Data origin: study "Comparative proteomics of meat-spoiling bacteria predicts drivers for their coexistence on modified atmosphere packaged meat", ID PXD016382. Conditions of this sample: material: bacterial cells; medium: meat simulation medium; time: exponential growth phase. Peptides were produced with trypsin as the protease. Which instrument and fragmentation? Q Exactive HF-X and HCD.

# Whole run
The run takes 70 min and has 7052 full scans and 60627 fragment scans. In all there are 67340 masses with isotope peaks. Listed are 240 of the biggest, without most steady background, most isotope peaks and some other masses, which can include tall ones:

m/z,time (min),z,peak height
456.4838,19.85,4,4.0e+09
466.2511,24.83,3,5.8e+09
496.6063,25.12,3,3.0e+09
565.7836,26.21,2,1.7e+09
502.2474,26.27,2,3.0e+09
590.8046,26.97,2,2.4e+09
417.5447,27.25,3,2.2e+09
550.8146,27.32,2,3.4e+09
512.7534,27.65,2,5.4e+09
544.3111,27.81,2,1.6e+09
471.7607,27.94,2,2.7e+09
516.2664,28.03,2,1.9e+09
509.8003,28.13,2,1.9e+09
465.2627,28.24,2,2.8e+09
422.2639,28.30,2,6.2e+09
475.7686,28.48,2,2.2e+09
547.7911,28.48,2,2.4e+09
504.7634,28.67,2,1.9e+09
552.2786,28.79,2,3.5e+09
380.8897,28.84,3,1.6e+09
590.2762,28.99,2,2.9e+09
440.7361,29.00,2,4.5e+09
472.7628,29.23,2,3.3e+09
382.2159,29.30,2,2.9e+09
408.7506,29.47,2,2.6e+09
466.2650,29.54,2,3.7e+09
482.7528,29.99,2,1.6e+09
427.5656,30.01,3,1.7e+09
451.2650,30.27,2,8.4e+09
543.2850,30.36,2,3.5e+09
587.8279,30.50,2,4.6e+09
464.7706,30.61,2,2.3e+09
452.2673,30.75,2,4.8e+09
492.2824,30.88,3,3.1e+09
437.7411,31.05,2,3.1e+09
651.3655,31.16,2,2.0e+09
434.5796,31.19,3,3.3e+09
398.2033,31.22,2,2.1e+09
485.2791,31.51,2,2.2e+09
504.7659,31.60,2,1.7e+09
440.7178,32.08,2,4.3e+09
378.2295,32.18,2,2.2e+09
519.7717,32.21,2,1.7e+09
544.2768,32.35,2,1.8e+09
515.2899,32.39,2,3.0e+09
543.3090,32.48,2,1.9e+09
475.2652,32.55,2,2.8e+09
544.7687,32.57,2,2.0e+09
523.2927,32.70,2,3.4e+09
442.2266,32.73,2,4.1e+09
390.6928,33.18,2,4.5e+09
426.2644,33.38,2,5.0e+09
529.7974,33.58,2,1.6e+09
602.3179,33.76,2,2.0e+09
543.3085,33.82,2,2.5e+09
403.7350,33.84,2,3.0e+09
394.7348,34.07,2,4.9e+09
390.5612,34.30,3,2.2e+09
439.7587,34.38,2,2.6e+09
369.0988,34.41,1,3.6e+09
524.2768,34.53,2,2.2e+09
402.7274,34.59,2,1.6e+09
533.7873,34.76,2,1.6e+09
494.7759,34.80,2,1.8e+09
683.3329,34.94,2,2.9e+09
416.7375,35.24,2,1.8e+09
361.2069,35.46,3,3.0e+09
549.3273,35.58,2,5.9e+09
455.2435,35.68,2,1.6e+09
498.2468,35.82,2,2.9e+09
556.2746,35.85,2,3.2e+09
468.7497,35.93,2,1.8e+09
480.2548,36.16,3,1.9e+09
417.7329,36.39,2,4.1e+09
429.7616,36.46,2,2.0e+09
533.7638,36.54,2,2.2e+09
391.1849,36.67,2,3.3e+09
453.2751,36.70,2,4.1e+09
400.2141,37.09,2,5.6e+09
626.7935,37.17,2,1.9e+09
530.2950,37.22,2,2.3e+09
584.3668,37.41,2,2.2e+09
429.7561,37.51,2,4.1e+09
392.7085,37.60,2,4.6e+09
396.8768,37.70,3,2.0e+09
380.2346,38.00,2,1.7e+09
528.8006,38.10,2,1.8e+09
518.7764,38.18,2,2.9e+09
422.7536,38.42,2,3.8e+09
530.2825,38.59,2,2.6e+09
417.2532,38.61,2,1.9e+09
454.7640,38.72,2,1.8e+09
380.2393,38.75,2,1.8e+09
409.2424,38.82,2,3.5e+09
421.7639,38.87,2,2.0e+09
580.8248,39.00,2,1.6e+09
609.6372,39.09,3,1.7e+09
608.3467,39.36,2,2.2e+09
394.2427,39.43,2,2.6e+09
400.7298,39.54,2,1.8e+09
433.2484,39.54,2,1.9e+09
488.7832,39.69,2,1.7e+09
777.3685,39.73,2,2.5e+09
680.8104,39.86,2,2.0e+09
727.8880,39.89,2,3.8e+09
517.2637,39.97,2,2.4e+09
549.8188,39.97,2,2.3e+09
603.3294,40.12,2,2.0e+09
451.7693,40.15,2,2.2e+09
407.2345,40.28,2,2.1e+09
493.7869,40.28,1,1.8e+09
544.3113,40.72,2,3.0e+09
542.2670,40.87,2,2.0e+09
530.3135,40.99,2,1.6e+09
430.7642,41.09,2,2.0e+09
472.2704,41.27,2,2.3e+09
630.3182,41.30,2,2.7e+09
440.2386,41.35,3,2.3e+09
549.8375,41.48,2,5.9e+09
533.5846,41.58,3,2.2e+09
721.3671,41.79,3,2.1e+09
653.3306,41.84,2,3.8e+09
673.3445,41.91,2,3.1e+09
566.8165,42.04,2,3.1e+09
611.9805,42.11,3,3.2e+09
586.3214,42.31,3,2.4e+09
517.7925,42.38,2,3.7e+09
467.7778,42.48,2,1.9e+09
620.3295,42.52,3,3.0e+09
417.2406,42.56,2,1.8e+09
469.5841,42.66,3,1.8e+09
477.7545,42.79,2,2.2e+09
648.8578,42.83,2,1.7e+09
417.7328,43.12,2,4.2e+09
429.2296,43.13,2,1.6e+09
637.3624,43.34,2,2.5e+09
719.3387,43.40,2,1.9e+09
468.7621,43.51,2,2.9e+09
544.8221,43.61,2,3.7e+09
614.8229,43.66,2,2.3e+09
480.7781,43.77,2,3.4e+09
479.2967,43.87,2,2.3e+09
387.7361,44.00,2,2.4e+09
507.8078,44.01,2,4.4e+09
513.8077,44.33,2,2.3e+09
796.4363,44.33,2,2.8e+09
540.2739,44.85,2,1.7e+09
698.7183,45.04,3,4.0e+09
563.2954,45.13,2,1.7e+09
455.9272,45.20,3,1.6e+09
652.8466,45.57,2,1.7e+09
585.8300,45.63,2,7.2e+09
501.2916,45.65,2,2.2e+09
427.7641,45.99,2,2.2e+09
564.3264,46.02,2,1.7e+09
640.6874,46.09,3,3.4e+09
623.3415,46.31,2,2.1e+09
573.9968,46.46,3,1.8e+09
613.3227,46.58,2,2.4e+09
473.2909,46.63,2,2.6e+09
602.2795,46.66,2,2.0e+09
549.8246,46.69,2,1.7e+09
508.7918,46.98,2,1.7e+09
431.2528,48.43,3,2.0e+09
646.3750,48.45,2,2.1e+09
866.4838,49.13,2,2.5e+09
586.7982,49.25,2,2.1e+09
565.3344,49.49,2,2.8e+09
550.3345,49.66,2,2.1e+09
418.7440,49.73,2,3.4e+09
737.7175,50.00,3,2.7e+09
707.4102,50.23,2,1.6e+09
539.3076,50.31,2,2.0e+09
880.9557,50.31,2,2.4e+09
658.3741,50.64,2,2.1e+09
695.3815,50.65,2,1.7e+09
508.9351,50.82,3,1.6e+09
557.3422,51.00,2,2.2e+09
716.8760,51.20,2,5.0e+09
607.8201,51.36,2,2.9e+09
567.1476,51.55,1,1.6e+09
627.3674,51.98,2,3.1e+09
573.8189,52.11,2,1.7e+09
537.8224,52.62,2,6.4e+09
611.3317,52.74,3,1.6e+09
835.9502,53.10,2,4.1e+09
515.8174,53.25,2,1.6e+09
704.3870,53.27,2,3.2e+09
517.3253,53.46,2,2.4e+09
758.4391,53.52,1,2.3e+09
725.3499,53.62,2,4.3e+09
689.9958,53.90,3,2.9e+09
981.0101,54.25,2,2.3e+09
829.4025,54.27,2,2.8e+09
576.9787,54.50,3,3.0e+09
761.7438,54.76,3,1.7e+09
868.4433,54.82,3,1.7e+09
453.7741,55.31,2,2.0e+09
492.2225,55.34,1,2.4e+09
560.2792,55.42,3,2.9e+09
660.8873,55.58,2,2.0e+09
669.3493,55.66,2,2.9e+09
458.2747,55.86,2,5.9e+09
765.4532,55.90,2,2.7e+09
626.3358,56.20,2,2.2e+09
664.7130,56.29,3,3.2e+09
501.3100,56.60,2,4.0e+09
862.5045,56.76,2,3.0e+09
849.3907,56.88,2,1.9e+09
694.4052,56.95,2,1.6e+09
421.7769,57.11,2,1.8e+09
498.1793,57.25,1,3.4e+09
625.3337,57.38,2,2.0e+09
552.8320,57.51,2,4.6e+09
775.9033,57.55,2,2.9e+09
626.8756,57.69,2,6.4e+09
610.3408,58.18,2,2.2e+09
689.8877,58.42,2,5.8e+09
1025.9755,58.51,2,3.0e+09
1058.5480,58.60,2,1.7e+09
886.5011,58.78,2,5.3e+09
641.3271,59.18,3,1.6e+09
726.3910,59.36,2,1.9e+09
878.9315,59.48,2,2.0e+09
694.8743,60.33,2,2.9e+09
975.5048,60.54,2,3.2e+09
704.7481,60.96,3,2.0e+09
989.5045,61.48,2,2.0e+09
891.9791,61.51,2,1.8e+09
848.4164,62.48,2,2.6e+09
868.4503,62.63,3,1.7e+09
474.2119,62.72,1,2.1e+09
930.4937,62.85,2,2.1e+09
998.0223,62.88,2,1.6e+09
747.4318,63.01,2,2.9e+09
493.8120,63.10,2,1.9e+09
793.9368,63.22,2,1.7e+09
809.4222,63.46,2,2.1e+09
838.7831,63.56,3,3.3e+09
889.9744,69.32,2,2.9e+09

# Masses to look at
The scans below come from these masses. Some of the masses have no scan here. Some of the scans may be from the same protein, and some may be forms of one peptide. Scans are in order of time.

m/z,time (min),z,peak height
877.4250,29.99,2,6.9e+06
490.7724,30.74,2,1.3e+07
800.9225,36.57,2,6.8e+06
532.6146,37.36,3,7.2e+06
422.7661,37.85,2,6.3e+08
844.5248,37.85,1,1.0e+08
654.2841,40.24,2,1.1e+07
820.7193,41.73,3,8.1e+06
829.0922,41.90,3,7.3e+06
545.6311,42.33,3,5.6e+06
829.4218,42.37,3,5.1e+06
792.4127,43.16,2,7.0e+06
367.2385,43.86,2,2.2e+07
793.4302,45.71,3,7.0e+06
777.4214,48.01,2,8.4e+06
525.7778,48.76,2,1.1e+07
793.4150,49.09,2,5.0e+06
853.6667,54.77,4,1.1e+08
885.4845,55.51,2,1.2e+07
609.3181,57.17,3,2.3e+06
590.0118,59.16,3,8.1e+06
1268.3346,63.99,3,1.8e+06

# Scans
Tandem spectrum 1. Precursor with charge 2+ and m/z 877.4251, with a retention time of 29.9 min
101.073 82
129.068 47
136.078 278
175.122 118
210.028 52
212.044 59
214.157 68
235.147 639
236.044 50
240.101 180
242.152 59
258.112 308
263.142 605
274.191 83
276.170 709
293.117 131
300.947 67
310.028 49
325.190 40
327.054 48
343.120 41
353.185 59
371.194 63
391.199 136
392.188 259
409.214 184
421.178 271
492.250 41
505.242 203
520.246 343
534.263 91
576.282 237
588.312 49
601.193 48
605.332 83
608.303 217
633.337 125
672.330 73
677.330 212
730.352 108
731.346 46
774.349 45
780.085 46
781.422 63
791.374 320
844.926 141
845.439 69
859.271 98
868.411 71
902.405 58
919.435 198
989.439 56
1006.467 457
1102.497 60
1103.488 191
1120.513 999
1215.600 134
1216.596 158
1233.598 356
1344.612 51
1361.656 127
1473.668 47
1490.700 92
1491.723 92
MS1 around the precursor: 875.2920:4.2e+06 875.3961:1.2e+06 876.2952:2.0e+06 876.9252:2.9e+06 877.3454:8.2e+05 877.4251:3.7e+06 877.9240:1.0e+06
Candidates, best first:
1) VYEQINSQNTANDTR picked at isotope +1 (firm, 99%)
Source protein: Peptide ABC transporter substrate-binding protein (KII88_08875, A0AB35G295)
Peaks accounted for: 101.073 imm(Q), 136.078 imm(Y), 175.122 y1+, 214.157 QI-CO internal, 235.147 a2+, 240.101 EQ-H2O internal, 242.152 QI internal, 258.112 EQ internal, 263.142 b2+, 276.170 y2+, 293.117 YE internal, 353.185 EQI-H2O internal, 371.194 EQI internal, 391.199 y3+, 392.188 b3+, 421.178 YEQ internal, 492.250 a4+, 505.242 y4+, 520.246 b4+, 534.263 YEQI internal, 576.282 y5+, 633.337 b5+, 672.330 y12-H2O++, 677.330 y6+, 730.352 b6-NH3+, 774.349 y7-NH3+, 791.374 y7+, 868.411 precursor-NH3++, 902.405 y8-NH3+, 919.435 y8+, 989.439 y9-NH3+, 1006.467 y9+, 1102.497 y10-H2O+, 1103.488 y10-NH3+, 1120.513 y10+, 1233.598 y11+, 1361.656 y12+, 1473.668 y13-NH3+, 1490.700 y13+

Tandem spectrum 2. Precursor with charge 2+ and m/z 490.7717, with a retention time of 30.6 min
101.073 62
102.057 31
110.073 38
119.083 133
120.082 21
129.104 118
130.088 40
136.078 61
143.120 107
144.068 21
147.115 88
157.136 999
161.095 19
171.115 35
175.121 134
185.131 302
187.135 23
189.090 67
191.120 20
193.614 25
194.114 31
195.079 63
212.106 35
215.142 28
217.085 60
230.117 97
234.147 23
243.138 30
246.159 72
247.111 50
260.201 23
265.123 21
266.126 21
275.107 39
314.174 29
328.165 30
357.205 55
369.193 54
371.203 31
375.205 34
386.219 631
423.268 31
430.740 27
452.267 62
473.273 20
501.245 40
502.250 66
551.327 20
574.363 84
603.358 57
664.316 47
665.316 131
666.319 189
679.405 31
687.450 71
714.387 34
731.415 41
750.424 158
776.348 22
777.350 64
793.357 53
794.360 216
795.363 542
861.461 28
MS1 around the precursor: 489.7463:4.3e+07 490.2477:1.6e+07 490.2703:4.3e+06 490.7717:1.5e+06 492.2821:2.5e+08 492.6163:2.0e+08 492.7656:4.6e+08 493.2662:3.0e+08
Candidates, best first:
1) TQAQQYLK picked at isotope +1 (fair, 75%)
Source protein: Peptide ABC transporter substrate-binding protein (KII88_08875, A0AB35G295), if the peptide is right
Peaks accounted for: 101.073 imm(Q), 129.104 y1-H2O+, 130.088 y1-NH3+, 136.078 imm(Y), 147.115 y1+, 212.106 b2-H2O+, 230.117 b2+, 260.201 y2+, 423.268 y3+, 551.327 y4+, 750.424 y6+, 861.461 y7-NH3+

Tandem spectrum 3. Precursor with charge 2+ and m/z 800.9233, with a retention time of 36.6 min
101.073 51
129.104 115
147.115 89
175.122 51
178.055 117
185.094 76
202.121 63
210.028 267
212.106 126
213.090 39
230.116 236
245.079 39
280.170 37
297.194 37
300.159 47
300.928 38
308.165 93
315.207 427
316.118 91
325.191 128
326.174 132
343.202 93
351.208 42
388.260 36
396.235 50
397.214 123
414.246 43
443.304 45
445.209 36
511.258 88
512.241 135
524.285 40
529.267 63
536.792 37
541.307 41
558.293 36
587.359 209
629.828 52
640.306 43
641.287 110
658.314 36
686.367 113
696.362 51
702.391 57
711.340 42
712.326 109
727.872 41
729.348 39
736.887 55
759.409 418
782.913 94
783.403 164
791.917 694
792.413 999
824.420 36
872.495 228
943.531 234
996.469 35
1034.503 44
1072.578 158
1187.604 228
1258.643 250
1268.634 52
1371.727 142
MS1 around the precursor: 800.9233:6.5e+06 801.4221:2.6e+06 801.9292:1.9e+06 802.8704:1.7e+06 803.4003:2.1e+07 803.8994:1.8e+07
Candidates, best first:
1) QTLADEALGDGSKPAK (firm, 99%)
Source protein: Peptide ABC transporter substrate-binding protein (KII88_08875, A0AB35G295)
Peaks accounted for: 101.073 a1+, 129.104 y1-H2O+, 147.115 y1+, 202.121 a2+, 212.106 b2-H2O+, 213.090 b2-NH3+, 230.116 b2+, 245.079 DE internal, 297.194 y3-H2O+, 300.159 LAD internal, 315.207 y3+, 316.118 ADE internal, 325.191 b3-H2O+, 326.174 b3-NH3+, 343.202 b3+, 397.214 b4-NH3+, 443.304 y4+, 511.258 b5-H2O+, 512.241 b5-NH3+, 529.267 b5+, 536.792 y11++, 587.359 y6+, 629.828 y13++, 640.306 b6-H2O+, 641.287 b6-NH3+, 658.314 b6+, 686.367 y14++, 702.391 y7+, 711.340 b7-H2O+, 712.326 b7-NH3+, 727.872 b15++, 729.348 b7+, 736.887 y15++, 759.409 y8+, 791.917 precursor-H2O++, 792.413 precursor-NH3++, 824.420 b8-H2O+, 872.495 y9+, 943.531 y10+, 996.469 b10-H2O+, 1072.578 y11+, 1187.604 y12+, 1258.643 y13+, 1268.634 b13-H2O+, 1371.727 y14+

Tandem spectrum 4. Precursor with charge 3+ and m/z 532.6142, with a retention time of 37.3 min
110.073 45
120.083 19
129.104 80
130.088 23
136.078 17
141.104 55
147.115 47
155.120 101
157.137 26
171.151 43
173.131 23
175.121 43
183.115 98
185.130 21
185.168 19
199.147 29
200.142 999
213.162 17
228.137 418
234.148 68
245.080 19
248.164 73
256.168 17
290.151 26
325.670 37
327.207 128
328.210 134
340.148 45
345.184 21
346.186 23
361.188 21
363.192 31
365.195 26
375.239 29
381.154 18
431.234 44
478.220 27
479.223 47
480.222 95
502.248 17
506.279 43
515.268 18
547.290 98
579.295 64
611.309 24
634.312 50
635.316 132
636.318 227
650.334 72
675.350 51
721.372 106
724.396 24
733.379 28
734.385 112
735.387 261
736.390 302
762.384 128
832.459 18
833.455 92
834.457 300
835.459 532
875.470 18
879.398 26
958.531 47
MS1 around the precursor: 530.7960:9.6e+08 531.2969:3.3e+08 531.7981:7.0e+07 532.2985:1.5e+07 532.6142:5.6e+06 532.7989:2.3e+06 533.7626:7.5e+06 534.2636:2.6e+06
Candidates, best first:
1) HDQVVAAISQGDTVR (firm, 99%)
Source protein: P-type Cu(+) transporter (cadA, A0AB35FWK5)
Peaks accounted for: 110.073 imm(H), 175.121 y1+, 290.151 b5++, 325.670 b6++, 361.188 b7++, 375.239 y3+, 381.154 b3+, 480.222 b4+, 547.290 y5+, 579.295 b5+, 611.309 b12++, 650.334 b6+, 675.350 y6+, 721.372 b7+, 762.384 y7+, 834.457 b8+, 875.470 y8+

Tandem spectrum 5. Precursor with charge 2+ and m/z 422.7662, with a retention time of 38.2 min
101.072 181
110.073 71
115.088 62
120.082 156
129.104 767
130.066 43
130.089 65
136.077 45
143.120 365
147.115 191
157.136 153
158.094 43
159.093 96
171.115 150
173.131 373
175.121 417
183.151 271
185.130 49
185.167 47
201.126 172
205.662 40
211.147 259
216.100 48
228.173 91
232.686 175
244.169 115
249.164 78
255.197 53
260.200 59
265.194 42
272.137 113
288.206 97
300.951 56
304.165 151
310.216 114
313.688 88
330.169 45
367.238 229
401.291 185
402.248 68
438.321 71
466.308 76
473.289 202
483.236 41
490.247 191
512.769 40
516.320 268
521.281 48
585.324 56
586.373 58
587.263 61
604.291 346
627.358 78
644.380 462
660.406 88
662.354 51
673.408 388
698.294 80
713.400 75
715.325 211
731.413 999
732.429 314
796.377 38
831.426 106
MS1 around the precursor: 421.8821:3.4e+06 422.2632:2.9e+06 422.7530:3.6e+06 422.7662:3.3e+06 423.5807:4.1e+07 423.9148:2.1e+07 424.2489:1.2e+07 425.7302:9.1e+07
Candidates, best first:
1) AVSLAINR picked at isotope +1 (good, 90%)
Source protein: Peptide ABC transporter substrate-binding protein (KII88_08875, A0AB35G295)
Peaks accounted for: 143.120 a2+, 158.094 y1-NH3+, 171.115 b2+, 175.121 y1+, 272.137 y2-NH3+, 402.248 y3+, 473.289 y4+, 586.373 y5+, 673.408 y6+

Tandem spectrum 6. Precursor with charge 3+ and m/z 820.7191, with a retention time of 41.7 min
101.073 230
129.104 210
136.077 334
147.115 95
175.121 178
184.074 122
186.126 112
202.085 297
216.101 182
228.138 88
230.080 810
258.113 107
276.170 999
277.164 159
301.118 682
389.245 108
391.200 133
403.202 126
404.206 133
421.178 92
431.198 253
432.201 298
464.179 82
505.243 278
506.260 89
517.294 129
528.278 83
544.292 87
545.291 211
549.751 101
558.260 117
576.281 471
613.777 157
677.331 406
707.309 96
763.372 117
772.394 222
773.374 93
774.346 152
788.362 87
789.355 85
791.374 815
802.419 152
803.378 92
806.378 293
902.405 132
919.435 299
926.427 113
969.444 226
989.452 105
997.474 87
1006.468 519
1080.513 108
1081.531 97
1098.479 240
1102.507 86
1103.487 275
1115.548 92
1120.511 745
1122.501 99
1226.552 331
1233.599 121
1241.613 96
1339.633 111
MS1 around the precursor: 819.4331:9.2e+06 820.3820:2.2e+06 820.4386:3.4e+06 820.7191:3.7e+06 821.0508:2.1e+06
Candidates, best first:
1) NDAYDKVYEQINSQNTANDTR picked at isotope +1 (firm, 99%)
Source protein: Peptide ABC transporter substrate-binding protein (KII88_08875, A0AB35G295)
Peaks accounted for: 101.073 imm(Q), 136.077 imm(Y), 175.121 y1+, 202.085 a2+, 216.101 SQ internal, 228.138 IN internal, 230.080 b2+, 258.113 EQ internal, 276.170 y2+, 301.118 b3+, 391.200 y3+, 421.178 YEQ internal, 464.179 b4+, 505.243 y4+, 549.751 b9++, 576.281 y5+, 613.777 b10++, 677.331 y6+, 707.309 b6+, 774.346 y7-NH3+, 788.362 b7-H2O+, 789.355 b7-NH3+, 791.374 y7+, 806.378 b7+, 902.405 y8-NH3+, 919.435 y8+, 969.444 b8+, 1006.468 y9+, 1098.479 b9+, 1102.507 y10-H2O+, 1103.487 y10-NH3+, 1120.511 y10+, 1226.552 b10+, 1233.599 y11+, 1339.633 b11+

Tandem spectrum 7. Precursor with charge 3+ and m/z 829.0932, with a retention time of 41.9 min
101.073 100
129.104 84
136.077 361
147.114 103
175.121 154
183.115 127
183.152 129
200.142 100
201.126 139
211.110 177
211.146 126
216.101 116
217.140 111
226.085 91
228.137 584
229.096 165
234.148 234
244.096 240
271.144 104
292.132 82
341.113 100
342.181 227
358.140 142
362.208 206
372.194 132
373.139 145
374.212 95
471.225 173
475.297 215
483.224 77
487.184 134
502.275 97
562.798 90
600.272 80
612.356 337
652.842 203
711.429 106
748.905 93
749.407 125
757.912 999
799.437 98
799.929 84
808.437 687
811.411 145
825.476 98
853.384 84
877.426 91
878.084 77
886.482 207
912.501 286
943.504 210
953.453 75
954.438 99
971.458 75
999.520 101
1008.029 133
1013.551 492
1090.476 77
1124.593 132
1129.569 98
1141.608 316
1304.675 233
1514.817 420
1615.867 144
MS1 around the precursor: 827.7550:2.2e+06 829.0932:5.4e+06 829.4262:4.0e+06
Candidates, best first:
1) INNEENGVTPLYQTSNVHLQSK (firm, 99%)
Source protein: Peptide ABC transporter substrate-binding protein (KII88_08875, A0AB35G295)
Peaks accounted for: 101.073 imm(Q), 129.104 y1-H2O+, 136.077 imm(Y), 147.114 y1+, 183.115 VT-H2O internal, 183.152 PL-CO internal, 200.142 a2+, 201.126 VT internal, 211.110 b2-NH3+, 211.146 PL internal, 216.101 QS internal, 226.085 NE-H2O internal, 228.137 b2+, 229.096 NN internal, 234.148 y2+, 244.096 NE internal, 271.144 NGV internal, 292.132 YQ internal, 342.181 b3+, 358.140 NNE internal, 362.208 y3+, 372.194 NGVT internal, 373.139 NEE internal, 374.212 PLY internal, 471.225 b4+, 475.297 y4+, 487.184 NNEE internal, 502.275 PLYQ internal, 562.798 y10-NH3++, 600.272 b5+, 612.356 y5+, 652.842 y11++, 711.429 y6+, 748.905 y13-H2O++, 749.407 y13-H2O++ isotope, 757.912 y13++, 799.437 y14-H2O++, 799.929 y14-NH3++, 808.437 y14++, 825.476 y7+, 853.384 b8-NH3+, 886.482 y16++, 912.501 y8+, 943.504 y17++, 953.453 b9-H2O+, 954.438 b9-NH3+, 971.458 b9+, 999.520 y18-NH3++, 1008.029 y18++, 1013.551 y9+, 1124.593 y10-NH3+, 1129.569 y20++, 1141.608 y10+, 1304.675 y11+, 1514.817 y13+, 1615.867 y14+

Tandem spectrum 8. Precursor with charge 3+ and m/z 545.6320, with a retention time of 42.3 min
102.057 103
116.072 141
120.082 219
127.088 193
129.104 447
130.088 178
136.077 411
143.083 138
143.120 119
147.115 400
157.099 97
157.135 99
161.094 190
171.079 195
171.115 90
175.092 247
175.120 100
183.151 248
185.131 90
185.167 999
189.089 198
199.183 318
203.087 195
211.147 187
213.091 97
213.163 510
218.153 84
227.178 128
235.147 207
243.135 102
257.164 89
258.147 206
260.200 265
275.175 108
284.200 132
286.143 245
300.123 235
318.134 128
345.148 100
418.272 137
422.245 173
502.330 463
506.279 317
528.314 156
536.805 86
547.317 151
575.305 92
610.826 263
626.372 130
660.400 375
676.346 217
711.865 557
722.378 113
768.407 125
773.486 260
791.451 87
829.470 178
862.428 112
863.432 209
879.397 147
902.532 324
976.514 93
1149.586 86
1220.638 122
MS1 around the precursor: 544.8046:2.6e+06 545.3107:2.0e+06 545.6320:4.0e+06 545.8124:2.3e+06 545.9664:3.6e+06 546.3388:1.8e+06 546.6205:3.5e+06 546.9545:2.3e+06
Candidates, best first:
1) VLAMADDKQQLFQK (firm, 99%)
Source protein: MarR family transcriptional regulator (KIJ07_01160, A0ABS7V0Z6)
Peaks accounted for: 120.082 imm(F), 129.104 y1-H2O+, 130.088 y1-NH3+, 147.115 y1+, 185.167 a2+, 213.163 b2+, 257.164 y2-H2O+, 258.147 y2-NH3+, 275.175 y2+, 284.200 b3+, 422.245 y3+, 575.305 y9++, 610.826 y10++, 676.346 y11++, 711.865 y12++, 768.407 y13++, 791.451 y6+, 1220.638 y10+

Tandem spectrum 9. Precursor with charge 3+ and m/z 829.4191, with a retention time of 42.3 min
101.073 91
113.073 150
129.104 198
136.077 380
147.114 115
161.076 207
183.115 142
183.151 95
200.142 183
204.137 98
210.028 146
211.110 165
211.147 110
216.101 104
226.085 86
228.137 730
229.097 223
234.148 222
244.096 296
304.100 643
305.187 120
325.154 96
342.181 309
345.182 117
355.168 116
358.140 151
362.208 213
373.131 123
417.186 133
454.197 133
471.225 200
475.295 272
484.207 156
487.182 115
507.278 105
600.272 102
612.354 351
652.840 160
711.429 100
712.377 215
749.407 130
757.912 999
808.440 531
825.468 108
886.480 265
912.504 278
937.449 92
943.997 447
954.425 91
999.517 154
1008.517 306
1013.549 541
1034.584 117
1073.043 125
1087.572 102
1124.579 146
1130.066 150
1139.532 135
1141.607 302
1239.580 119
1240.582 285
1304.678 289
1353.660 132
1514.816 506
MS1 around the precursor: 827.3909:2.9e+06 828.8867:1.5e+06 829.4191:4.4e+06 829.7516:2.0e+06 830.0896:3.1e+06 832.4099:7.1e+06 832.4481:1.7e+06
Compared with scan 7, this peptide measures about 0.98 Da heavier. Recurring here: scan 7's y9+, y10+, y11+, y11++, y13+, y13++, y14++ and y16++. Moved by the same mass, divided by the ion's charge: scan 7's y17++ to 943.997, y18++ to 1008.517, y20++ to 1130.066.
Candidates, best first:
1) INNEEN[+0.9840]GVTPLYQTSNVHLQSK (firm, 99%)
Source protein: Peptide ABC transporter substrate-binding protein (KII88_08875, A0AB35G295)
Peaks accounted for: 101.073 imm(Q), 129.104 y1-H2O+, 136.077 imm(Y), 147.114 y1+, 183.151 PL-CO internal, 200.142 a2+, 211.110 b2-NH3+, 211.147 PL internal, 216.101 QS internal, 226.085 NE-H2O internal, 228.137 b2+, 229.097 NN internal, 234.148 y2+, 244.096 NE internal, 325.154 b3-NH3+, 342.181 b3+, 345.182 y3-NH3+, 358.140 NNE internal, 362.208 y3+, 454.197 b4-NH3+, 471.225 b4+, 475.295 y4+, 487.182 NNEE internal, 507.278 y9++, 600.272 b5+, 612.354 y5+, 652.840 y11++, 711.429 y6+, 749.407 y13-NH3++, 757.912 y13++, 808.440 y14++, 825.468 y7+, 886.480 y16++, 912.504 y8+, 943.997 y17++, 954.425 b9-H2O+, 999.517 y18-H2O++, 1008.517 y18++, 1013.549 y9+, 1073.043 y19++, 1124.579 y10-NH3+, 1130.066 y20++, 1141.607 y10+, 1304.678 y11+, 1514.816 y13+

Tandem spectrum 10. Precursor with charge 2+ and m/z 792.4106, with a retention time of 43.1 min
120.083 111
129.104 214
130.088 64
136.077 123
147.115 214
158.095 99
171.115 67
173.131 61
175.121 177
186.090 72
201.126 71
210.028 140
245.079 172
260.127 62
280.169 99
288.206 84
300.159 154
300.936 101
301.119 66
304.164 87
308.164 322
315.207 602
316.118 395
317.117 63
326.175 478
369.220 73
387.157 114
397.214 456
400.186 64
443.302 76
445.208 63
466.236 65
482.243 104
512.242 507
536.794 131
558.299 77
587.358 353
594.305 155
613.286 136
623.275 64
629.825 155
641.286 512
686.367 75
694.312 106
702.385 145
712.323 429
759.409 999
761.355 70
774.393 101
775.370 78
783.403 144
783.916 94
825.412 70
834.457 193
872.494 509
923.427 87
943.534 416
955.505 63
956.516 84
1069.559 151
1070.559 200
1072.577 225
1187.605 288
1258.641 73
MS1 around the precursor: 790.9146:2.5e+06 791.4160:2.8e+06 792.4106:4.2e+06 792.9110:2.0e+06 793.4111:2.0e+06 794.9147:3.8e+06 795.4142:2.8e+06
Relative to scan 3, the neutral mass is about 17.03 Da lighter. Recurring here: that scan's y9+, y10+, y11+, y11++, y12+, y13+, y13++ and y14++. Shifted by that mass: scan 3's b3+ to 326.175, b5+ to 512.242, b6+ to 641.286, b7+ to 712.323.
Candidates, best first:
1) [-17.0265]-QTLADEALGDGSKPAK (firm, 99%)
Source protein: Peptide ABC transporter substrate-binding protein (KII88_08875, A0AB35G295)
Peaks accounted for: 129.104 y1-H2O+, 130.088 y1-NH3+, 147.115 y1+, 171.115 LG internal, 201.126 y2-NH3+, 245.079 DE internal, 300.159 LAD internal, 308.164 b3-H2O+, 315.207 y3+, 316.118 ADE internal, 326.175 b3+, 369.220 a4+, 387.157 ADEA internal, 397.214 b4+, 443.302 y4+, 512.242 b5+, 536.794 y11++, 587.358 y6+, 594.305 y12++, 613.286 a6+, 623.275 b6-H2O+, 629.825 y13++, 641.286 b6+, 686.367 y14++, 694.312 b7-H2O+, 702.385 y7+, 712.323 b7+, 759.409 y8+, 783.403 precursor-H2O++, 825.412 b8+, 872.494 y9+, 943.534 y10+, 1072.577 y11+, 1187.605 y12+, 1258.641 y13+

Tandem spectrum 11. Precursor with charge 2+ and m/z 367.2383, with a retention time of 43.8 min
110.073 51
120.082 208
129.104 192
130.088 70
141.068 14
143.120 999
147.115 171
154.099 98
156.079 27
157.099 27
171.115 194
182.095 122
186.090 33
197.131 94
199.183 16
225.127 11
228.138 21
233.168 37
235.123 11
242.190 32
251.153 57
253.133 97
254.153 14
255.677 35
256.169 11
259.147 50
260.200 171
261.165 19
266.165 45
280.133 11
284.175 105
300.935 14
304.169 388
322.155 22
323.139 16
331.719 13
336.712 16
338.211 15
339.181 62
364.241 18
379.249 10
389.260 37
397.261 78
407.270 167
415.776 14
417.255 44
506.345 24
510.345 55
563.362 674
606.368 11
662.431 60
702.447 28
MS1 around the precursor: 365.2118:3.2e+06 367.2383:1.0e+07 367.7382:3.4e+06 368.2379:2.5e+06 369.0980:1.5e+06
Candidates, best first:
1) AVGVFLK (good, 95%)
Source protein: Peptide ABC transporter substrate-binding protein (KII88_08875, A0AB35G295)
Peaks accounted for: 120.082 imm(F), 129.104 y1-H2O+, 130.088 y1-NH3+, 143.120 a2+, 147.115 y1+, 157.099 VG internal, 171.115 b2+, 228.138 b3+, 233.168 FL-CO internal, 242.190 y2-H2O+, 256.169 VGV internal, 260.200 y2+, 261.165 FL internal, 304.169 GVF internal, 331.719 y6++, 389.260 y3-H2O+, 407.270 y3+, 417.255 GVFL internal, 506.345 y4+, 563.362 y5+, 662.431 y6+

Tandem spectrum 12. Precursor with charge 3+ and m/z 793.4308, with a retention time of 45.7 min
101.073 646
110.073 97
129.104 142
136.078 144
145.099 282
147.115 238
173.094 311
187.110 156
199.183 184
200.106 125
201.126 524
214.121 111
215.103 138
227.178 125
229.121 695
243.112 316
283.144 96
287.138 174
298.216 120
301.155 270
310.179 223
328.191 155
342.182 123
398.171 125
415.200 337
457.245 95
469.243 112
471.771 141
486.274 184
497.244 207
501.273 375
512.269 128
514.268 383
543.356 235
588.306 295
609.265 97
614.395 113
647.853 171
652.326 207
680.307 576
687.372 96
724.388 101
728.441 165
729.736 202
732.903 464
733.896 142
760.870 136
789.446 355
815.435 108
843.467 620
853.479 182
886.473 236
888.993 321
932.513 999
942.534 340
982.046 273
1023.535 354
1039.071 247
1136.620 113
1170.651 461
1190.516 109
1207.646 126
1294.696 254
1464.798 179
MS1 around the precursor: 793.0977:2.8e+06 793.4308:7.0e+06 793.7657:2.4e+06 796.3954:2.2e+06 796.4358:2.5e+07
Candidates, best first:
1) TAQNVSAQLGISAIHAQVSPQEK picked at isotope +1 (firm, 99%)
Source protein: P-type Cu(+) transporter (cadA, A0AB35FWK5)
Peaks accounted for: 101.073 imm(Q), 110.073 imm(H), 129.104 y1-H2O+, 145.099 a2+, 147.115 y1+, 173.094 b2+, 187.110 VS internal, 200.106 AQ internal, 201.126 IS internal, 214.121 NV internal, 243.112 QN internal, 283.144 b3-H2O+, 287.138 SAQ internal, 301.155 b3+, 342.182 QNV internal, 398.171 b4-NH3+, 415.200 b4+, 486.274 a5+, 497.244 b5-NH3+, 501.273 y4+, 512.269 y9++, 514.268 b5+, 588.306 y5+, 647.853 y12++, 687.372 y6+, 724.388 y14-NH3++, 732.903 y14++, 789.446 y15++, 815.435 y7+, 853.479 y16++, 886.473 y8+, 888.993 y17++, 932.513 y18++, 982.046 y19++, 1023.535 y9+, 1039.071 y20++, 1136.620 y10+, 1207.646 y11+, 1294.696 y12+, 1464.798 y14+

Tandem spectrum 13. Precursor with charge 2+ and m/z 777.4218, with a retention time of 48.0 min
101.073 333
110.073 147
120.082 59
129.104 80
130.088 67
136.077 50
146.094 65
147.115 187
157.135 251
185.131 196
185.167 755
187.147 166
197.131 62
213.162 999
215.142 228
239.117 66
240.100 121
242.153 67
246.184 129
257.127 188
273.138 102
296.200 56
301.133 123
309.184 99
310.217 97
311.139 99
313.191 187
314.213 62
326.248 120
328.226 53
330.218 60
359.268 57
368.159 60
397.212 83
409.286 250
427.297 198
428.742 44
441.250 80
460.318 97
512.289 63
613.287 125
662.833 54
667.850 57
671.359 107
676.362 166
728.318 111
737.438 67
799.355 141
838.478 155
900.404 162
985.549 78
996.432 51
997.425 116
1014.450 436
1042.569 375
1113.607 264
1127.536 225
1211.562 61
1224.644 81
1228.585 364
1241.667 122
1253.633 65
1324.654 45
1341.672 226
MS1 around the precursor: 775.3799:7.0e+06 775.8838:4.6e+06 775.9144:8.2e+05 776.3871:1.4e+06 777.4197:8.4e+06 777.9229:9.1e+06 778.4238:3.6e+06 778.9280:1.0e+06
Candidates, best first:
1) IVITLNTADTDSYK (good, 90%)
Source protein: Peptide ABC transporter substrate-binding protein (KII88_08875, A0AB35G295)
Peaks accounted for: 129.104 y1-H2O+, 130.088 y1-NH3+, 136.077 imm(Y), 147.115 y1+, 185.167 a2+, 187.147 IT-CO internal, 197.131 IT-H2O internal, 213.162 b2+, 215.142 IT internal, 296.200 VIT-H2O internal, 310.217 ITL-H2O internal, 314.213 VIT internal, 326.248 b3+, 328.226 ITL internal, 397.212 y3+, 409.286 b4-H2O+, 427.297 b4+, 613.287 y5+, 728.318 y6+, 799.355 y7+, 900.404 y8+, 996.432 y9-H2O+, 997.425 y9-NH3+, 1014.450 y9+, 1127.536 y10+, 1211.562 y11-NH3+, 1228.585 y11+, 1324.654 y12-NH3+, 1341.672 y12+
Likely co-fragmented peptide: ALQQAGFTNYTIVK, 2+, precursor 777.43. Ions: 185.131 b2+, 246.184 y2+, 313.191 b3+, 359.268 y3+, 441.250 b4+, 460.318 y4+, 512.289 b5+, 838.478 y7+, 985.549 y8+, 1042.569 y9+, 1113.607 y10+, 1241.667 y11+

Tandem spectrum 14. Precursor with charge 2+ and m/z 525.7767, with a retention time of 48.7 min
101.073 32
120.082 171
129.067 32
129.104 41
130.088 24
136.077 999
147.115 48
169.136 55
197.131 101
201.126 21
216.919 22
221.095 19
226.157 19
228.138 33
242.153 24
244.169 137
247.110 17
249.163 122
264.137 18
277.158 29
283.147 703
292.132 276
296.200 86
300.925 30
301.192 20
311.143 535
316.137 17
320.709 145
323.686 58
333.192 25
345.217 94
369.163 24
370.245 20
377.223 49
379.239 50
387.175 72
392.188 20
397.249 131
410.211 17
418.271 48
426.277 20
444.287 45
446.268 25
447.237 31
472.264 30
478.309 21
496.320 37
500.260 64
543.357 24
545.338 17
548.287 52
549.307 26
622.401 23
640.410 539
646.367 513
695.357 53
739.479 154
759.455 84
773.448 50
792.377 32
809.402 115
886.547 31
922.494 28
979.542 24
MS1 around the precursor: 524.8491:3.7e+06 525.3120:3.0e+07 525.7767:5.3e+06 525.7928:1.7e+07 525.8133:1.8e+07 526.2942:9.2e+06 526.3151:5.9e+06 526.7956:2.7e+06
Candidates, best first:
1) GAINFTNWK (good, 90%)
Source protein: Peptide ABC transporter substrate-binding protein (KII88_08875, A0AB35G295)
Peaks accounted for: 101.073 a2+, 120.082 imm(F), 129.067 b2+, 129.104 y1-H2O+, 130.088 y1-NH3+, 147.115 y1+, 242.153 b3+, 333.192 y2+, 447.237 y3+, 548.287 y4+, 695.357 y5+, 792.377 y6-NH3+, 809.402 y6+, 922.494 y7+
Likely co-fragmented peptide: YFVPVVTPK, 2+, precursor 525.31. Ions: 244.169 y2+, 311.143 b2+, 345.217 y3+, 410.211 b3+, 444.287 y4+, 543.357 y5+, 640.410 y6+, 739.479 y7+, 886.547 y8+

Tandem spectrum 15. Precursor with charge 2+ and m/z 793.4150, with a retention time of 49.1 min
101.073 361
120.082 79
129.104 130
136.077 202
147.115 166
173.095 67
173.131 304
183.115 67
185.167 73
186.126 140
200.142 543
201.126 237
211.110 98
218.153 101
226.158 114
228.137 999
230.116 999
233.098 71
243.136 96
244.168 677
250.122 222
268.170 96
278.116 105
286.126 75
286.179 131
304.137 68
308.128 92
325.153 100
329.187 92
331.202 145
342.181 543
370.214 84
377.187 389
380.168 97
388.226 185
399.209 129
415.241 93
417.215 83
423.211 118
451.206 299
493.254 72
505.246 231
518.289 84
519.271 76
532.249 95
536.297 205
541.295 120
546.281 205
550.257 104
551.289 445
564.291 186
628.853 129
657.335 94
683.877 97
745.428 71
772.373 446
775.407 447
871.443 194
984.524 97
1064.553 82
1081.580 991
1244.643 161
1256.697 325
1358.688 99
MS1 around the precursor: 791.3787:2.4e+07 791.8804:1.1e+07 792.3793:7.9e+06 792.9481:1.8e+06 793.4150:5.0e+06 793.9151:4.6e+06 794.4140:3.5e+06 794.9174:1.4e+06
Candidates, best first:
1) NLNYPLVGYQNYK (firm, 99%)
Source protein: Peptide ABC transporter substrate-binding protein (KII88_08875, A0AB35G295)
Peaks accounted for: 101.073 imm(Q), 129.104 y1-H2O+, 136.077 imm(Y), 147.115 y1+, 200.142 a2+, 211.110 b2-NH3+, 228.137 b2+, 325.153 b3-NH3+, 342.181 b3+, 505.246 b4+, 541.295 y9++, 772.373 y6+, 871.443 y7+, 984.524 y8+, 1064.553 y9-NH3+, 1081.580 y9+, 1244.643 y10+, 1358.688 y11+

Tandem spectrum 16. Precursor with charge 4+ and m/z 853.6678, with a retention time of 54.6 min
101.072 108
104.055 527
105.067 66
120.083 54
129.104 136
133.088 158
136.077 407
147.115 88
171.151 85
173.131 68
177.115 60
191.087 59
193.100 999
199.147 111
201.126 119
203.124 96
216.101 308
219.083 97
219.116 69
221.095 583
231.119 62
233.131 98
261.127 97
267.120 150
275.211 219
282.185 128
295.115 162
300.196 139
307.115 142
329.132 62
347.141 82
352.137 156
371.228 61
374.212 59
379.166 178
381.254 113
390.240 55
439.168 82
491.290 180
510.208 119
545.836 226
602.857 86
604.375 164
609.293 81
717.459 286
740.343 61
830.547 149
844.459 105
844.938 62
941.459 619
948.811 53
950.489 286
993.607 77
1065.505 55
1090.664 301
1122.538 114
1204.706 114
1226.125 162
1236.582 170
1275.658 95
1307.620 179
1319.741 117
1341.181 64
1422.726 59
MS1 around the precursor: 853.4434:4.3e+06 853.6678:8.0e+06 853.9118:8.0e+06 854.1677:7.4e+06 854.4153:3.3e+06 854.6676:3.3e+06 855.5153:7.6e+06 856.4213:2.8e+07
Candidates, best first: no reliable match

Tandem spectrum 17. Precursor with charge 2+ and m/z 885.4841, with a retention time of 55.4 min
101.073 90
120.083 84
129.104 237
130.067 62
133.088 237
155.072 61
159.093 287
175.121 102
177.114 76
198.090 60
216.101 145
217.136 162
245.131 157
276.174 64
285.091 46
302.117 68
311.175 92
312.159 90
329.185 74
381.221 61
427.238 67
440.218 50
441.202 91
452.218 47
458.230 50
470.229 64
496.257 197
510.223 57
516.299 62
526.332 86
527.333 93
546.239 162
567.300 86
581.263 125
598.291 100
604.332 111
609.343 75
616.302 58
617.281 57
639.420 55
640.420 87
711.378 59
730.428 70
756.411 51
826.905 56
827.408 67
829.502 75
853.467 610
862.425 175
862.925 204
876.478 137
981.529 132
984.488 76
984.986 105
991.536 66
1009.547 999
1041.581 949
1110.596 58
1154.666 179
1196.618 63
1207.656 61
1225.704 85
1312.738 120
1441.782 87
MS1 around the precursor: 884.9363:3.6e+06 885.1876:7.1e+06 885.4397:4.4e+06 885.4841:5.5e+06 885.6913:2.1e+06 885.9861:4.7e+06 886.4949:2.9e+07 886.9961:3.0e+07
Candidates, best first:
1) QSIESALPDVTINLNR (firm, 99%)
Source protein: Peptide ABC transporter substrate-binding protein (KII88_08875, A0AB35G295)
Peaks accounted for: 101.073 a1+, 175.121 y1+, 198.090 b2-H2O+, 216.101 b2+, 311.175 b3-H2O+, 312.159 b3-NH3+, 329.185 b3+, 440.218 b4-H2O+, 441.202 b4-NH3+, 458.230 b4+, 516.299 y4+, 598.291 b6-H2O+, 616.302 b6+, 711.378 b7-H2O+, 730.428 y6+, 829.502 y7+, 876.478 precursor-H2O++, 1041.581 y9+, 1154.666 y10+, 1225.704 y11+, 1312.738 y12+, 1441.782 y13+

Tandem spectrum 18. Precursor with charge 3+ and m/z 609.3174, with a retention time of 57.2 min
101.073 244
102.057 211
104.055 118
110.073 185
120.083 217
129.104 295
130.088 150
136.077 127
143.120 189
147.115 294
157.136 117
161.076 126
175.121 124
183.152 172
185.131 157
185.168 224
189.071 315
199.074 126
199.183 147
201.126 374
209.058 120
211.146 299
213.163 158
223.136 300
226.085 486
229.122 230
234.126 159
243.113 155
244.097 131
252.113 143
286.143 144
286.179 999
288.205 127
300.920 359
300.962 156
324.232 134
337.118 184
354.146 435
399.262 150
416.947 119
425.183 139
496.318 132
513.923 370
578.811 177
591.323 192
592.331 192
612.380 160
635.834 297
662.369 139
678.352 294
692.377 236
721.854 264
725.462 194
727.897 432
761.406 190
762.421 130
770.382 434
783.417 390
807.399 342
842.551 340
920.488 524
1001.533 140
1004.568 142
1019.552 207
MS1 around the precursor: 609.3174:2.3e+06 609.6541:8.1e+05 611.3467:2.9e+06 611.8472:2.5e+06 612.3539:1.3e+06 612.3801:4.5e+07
Candidates, best first:
1) ENQALNHVLESMLAEK (firm, 99%)
Source protein: MarR family transcriptional regulator (KIJ07_01160, A0ABS7V0Z6)
Peaks accounted for: 101.073 imm(Q), 102.057 a1+, 104.055 imm(M), 110.073 imm(H), 129.104 y1-H2O+, 130.088 y1-NH3+, 147.115 y1+, 226.085 b2-H2O+, 244.097 b2+, 354.146 b3-H2O+, 425.183 b4-H2O+, 578.811 y10++, 591.323 y5+, 635.834 y11++, 678.352 y6+, 692.377 y12++, 727.897 y13++, 783.417 y14-NH3++, 807.399 y7+, 920.488 y8+, 1001.533 b9-H2O+, 1019.552 y9+

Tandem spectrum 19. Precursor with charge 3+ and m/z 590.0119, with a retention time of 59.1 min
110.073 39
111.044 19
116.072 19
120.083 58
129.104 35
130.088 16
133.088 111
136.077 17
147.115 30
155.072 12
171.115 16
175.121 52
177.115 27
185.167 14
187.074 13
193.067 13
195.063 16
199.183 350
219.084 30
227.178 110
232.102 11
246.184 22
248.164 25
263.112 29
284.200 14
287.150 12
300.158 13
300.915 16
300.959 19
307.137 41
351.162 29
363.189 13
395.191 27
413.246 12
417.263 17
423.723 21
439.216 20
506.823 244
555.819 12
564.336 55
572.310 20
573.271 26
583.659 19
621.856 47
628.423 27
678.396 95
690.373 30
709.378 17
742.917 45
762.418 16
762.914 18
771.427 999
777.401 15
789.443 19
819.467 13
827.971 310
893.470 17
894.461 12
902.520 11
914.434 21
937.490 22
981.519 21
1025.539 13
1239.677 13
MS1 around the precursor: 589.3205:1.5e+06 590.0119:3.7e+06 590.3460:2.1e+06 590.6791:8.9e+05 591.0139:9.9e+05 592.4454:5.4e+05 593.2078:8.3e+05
Candidates, best first:
1) ILGEIDDIRDVLLQR (firm, 99%)
Source protein: MarR family transcriptional regulator (KIJ07_01160, A0ABS7V0Z6)
Peaks accounted for: 171.115 LG internal, 175.121 y1+, 187.074 GE internal, 199.183 a2+, 227.178 b2+, 284.200 b3+, 300.158 LGE internal, 413.246 b4+, 506.823 y8++, 555.819 y9-NH3++, 564.336 y9++, 621.856 y10++, 628.423 y5+, 678.396 y11++, 742.917 y12++, 762.418 y13-H2O++, 762.914 y13-NH3++, 771.427 y13++, 819.467 y14-NH3++, 827.971 y14++, 1239.677 b11+

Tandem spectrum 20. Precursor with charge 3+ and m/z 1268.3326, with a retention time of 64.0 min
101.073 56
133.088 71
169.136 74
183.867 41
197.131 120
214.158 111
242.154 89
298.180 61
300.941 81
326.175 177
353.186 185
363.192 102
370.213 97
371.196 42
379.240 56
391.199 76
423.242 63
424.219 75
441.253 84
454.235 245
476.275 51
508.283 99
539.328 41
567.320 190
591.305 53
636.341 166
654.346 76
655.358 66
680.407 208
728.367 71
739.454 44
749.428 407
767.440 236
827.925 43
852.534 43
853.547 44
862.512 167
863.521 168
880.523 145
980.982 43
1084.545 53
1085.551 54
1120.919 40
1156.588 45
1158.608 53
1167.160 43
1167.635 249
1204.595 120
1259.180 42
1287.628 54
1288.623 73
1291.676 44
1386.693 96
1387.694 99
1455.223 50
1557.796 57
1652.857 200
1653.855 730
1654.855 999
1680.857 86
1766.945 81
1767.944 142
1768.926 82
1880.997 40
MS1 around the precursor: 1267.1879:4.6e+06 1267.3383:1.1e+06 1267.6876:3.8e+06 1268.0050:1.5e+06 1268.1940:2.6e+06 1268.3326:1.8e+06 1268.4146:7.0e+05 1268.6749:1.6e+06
Candidates, best first:
1) QIQAPLLQAENVTNIAGYGVSGMVNN[+0.9840]THYLLVSER picked at isotope +2 (speculative, 5%)
2) QIQAPLLQAEN[+0.9840]VTNIAGYGVSGMVNNTHYLLVSER picked at isotope +2 (speculative, 5%)
3) QIQAPLLQAENVTN[+0.9840]IAGYGVSGMVNNTHYLLVSER picked at isotope +2 (speculative, 5%)
4) QIQAPLLQAENVTNIAGYGVSGMVN[+0.9840]NTHYLLVSER picked at isotope +2 (speculative, 5%)
Source protein: P-type Cu(+) transporter (cadA, A0AB35FWK5), if the peptide is right
Fragments explained for the first candidate: 101.073 a1+, 214.158 a2+, 242.154 b2+, 353.186 b3-NH3+, 370.213 b3+, 391.199 y3+, 423.242 b4-H2O+, 424.219 b4-NH3+, 441.253 b4+, 1084.545 y20++, 1455.223 y27++, 1680.857 y31++

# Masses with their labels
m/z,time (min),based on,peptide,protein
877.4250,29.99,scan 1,VYEQINSQNTANDTR picked at isotope +1,Peptide ABC transporter substrate-binding protein (A0AB35G295)
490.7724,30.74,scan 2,TQAQQYLK picked at isotope +1 (uncertain),"Peptide ABC transporter substrate-binding protein (A0AB35G295), if the peptide is right"
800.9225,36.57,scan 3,QTLADEALGDGSKPAK,Peptide ABC transporter substrate-binding protein (A0AB35G295)
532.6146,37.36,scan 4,HDQVVAAISQGDTVR,cadA
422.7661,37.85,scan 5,AVSLAINR picked at isotope +1,Peptide ABC transporter substrate-binding protein (A0AB35G295)
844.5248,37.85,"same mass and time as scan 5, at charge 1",AVSLAINR picked at isotope +1,Peptide ABC transporter substrate-binding protein (A0AB35G295)
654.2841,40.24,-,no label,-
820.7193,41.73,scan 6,NDAYDKVYEQINSQNTANDTR picked at isotope +1,Peptide ABC transporter substrate-binding protein (A0AB35G295)
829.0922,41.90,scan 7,INNEENGVTPLYQTSNVHLQSK,Peptide ABC transporter substrate-binding protein (A0AB35G295)
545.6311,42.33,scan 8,VLAMADDKQQLFQK,MarR family transcriptional regulator (A0ABS7V0Z6)
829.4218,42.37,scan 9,INNEEN[+0.9840]GVTPLYQTSNVHLQSK,Peptide ABC transporter substrate-binding protein (A0AB35G295)
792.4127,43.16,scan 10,[-17.0265]-QTLADEALGDGSKPAK,Peptide ABC transporter substrate-binding protein (A0AB35G295)
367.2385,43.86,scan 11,AVGVFLK,Peptide ABC transporter substrate-binding protein (A0AB35G295)
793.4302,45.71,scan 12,TAQNVSAQLGISAIHAQVSPQEK picked at isotope +1,cadA
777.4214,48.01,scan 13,IVITLNTADTDSYK,Peptide ABC transporter substrate-binding protein (A0AB35G295)
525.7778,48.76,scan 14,GAINFTNWK,Peptide ABC transporter substrate-binding protein (A0AB35G295)
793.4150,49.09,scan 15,NLNYPLVGYQNYK,Peptide ABC transporter substrate-binding protein (A0AB35G295)
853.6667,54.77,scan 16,no label,-
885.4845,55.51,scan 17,QSIESALPDVTINLNR,Peptide ABC transporter substrate-binding protein (A0AB35G295)
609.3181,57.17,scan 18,ENQALNHVLESMLAEK,MarR family transcriptional regulator (A0ABS7V0Z6)
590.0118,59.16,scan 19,ILGEIDDIRDVLLQR,MarR family transcriptional regulator (A0ABS7V0Z6)
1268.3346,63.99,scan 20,QIQAPLLQAENVTNIAGYGVSGMVNN[+0.9840]THYLLVSER picked at isotope +2 (only a guess),"cadA, if the peptide is right"

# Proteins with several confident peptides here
- Scans 1, 3, 5, 6, 7, 9, 10, 11, 13, 14, 15 and 17: 10 peptides of Peptide ABC transporter substrate-binding protein (KII88_08875, A0AB35G295). These scans cover residues 310-333, 377-413, 453-482, 492-513 and 517-529 of its 532 residues. Scan 2 may belong here too.
- Scans 4 and 12: 2 peptides of P-type Cu(+) transporter (cadA, A0AB35FWK5). These scans cover residues 490-504 and 531-553 of its 684 residues. Scan 20 may belong here too.
- Scans 8, 18 and 19: 3 peptides of MarR family transcriptional regulator (KIJ07_01160, A0ABS7V0Z6). These scans cover residues 94-122 and 133-148 of its 151 residues.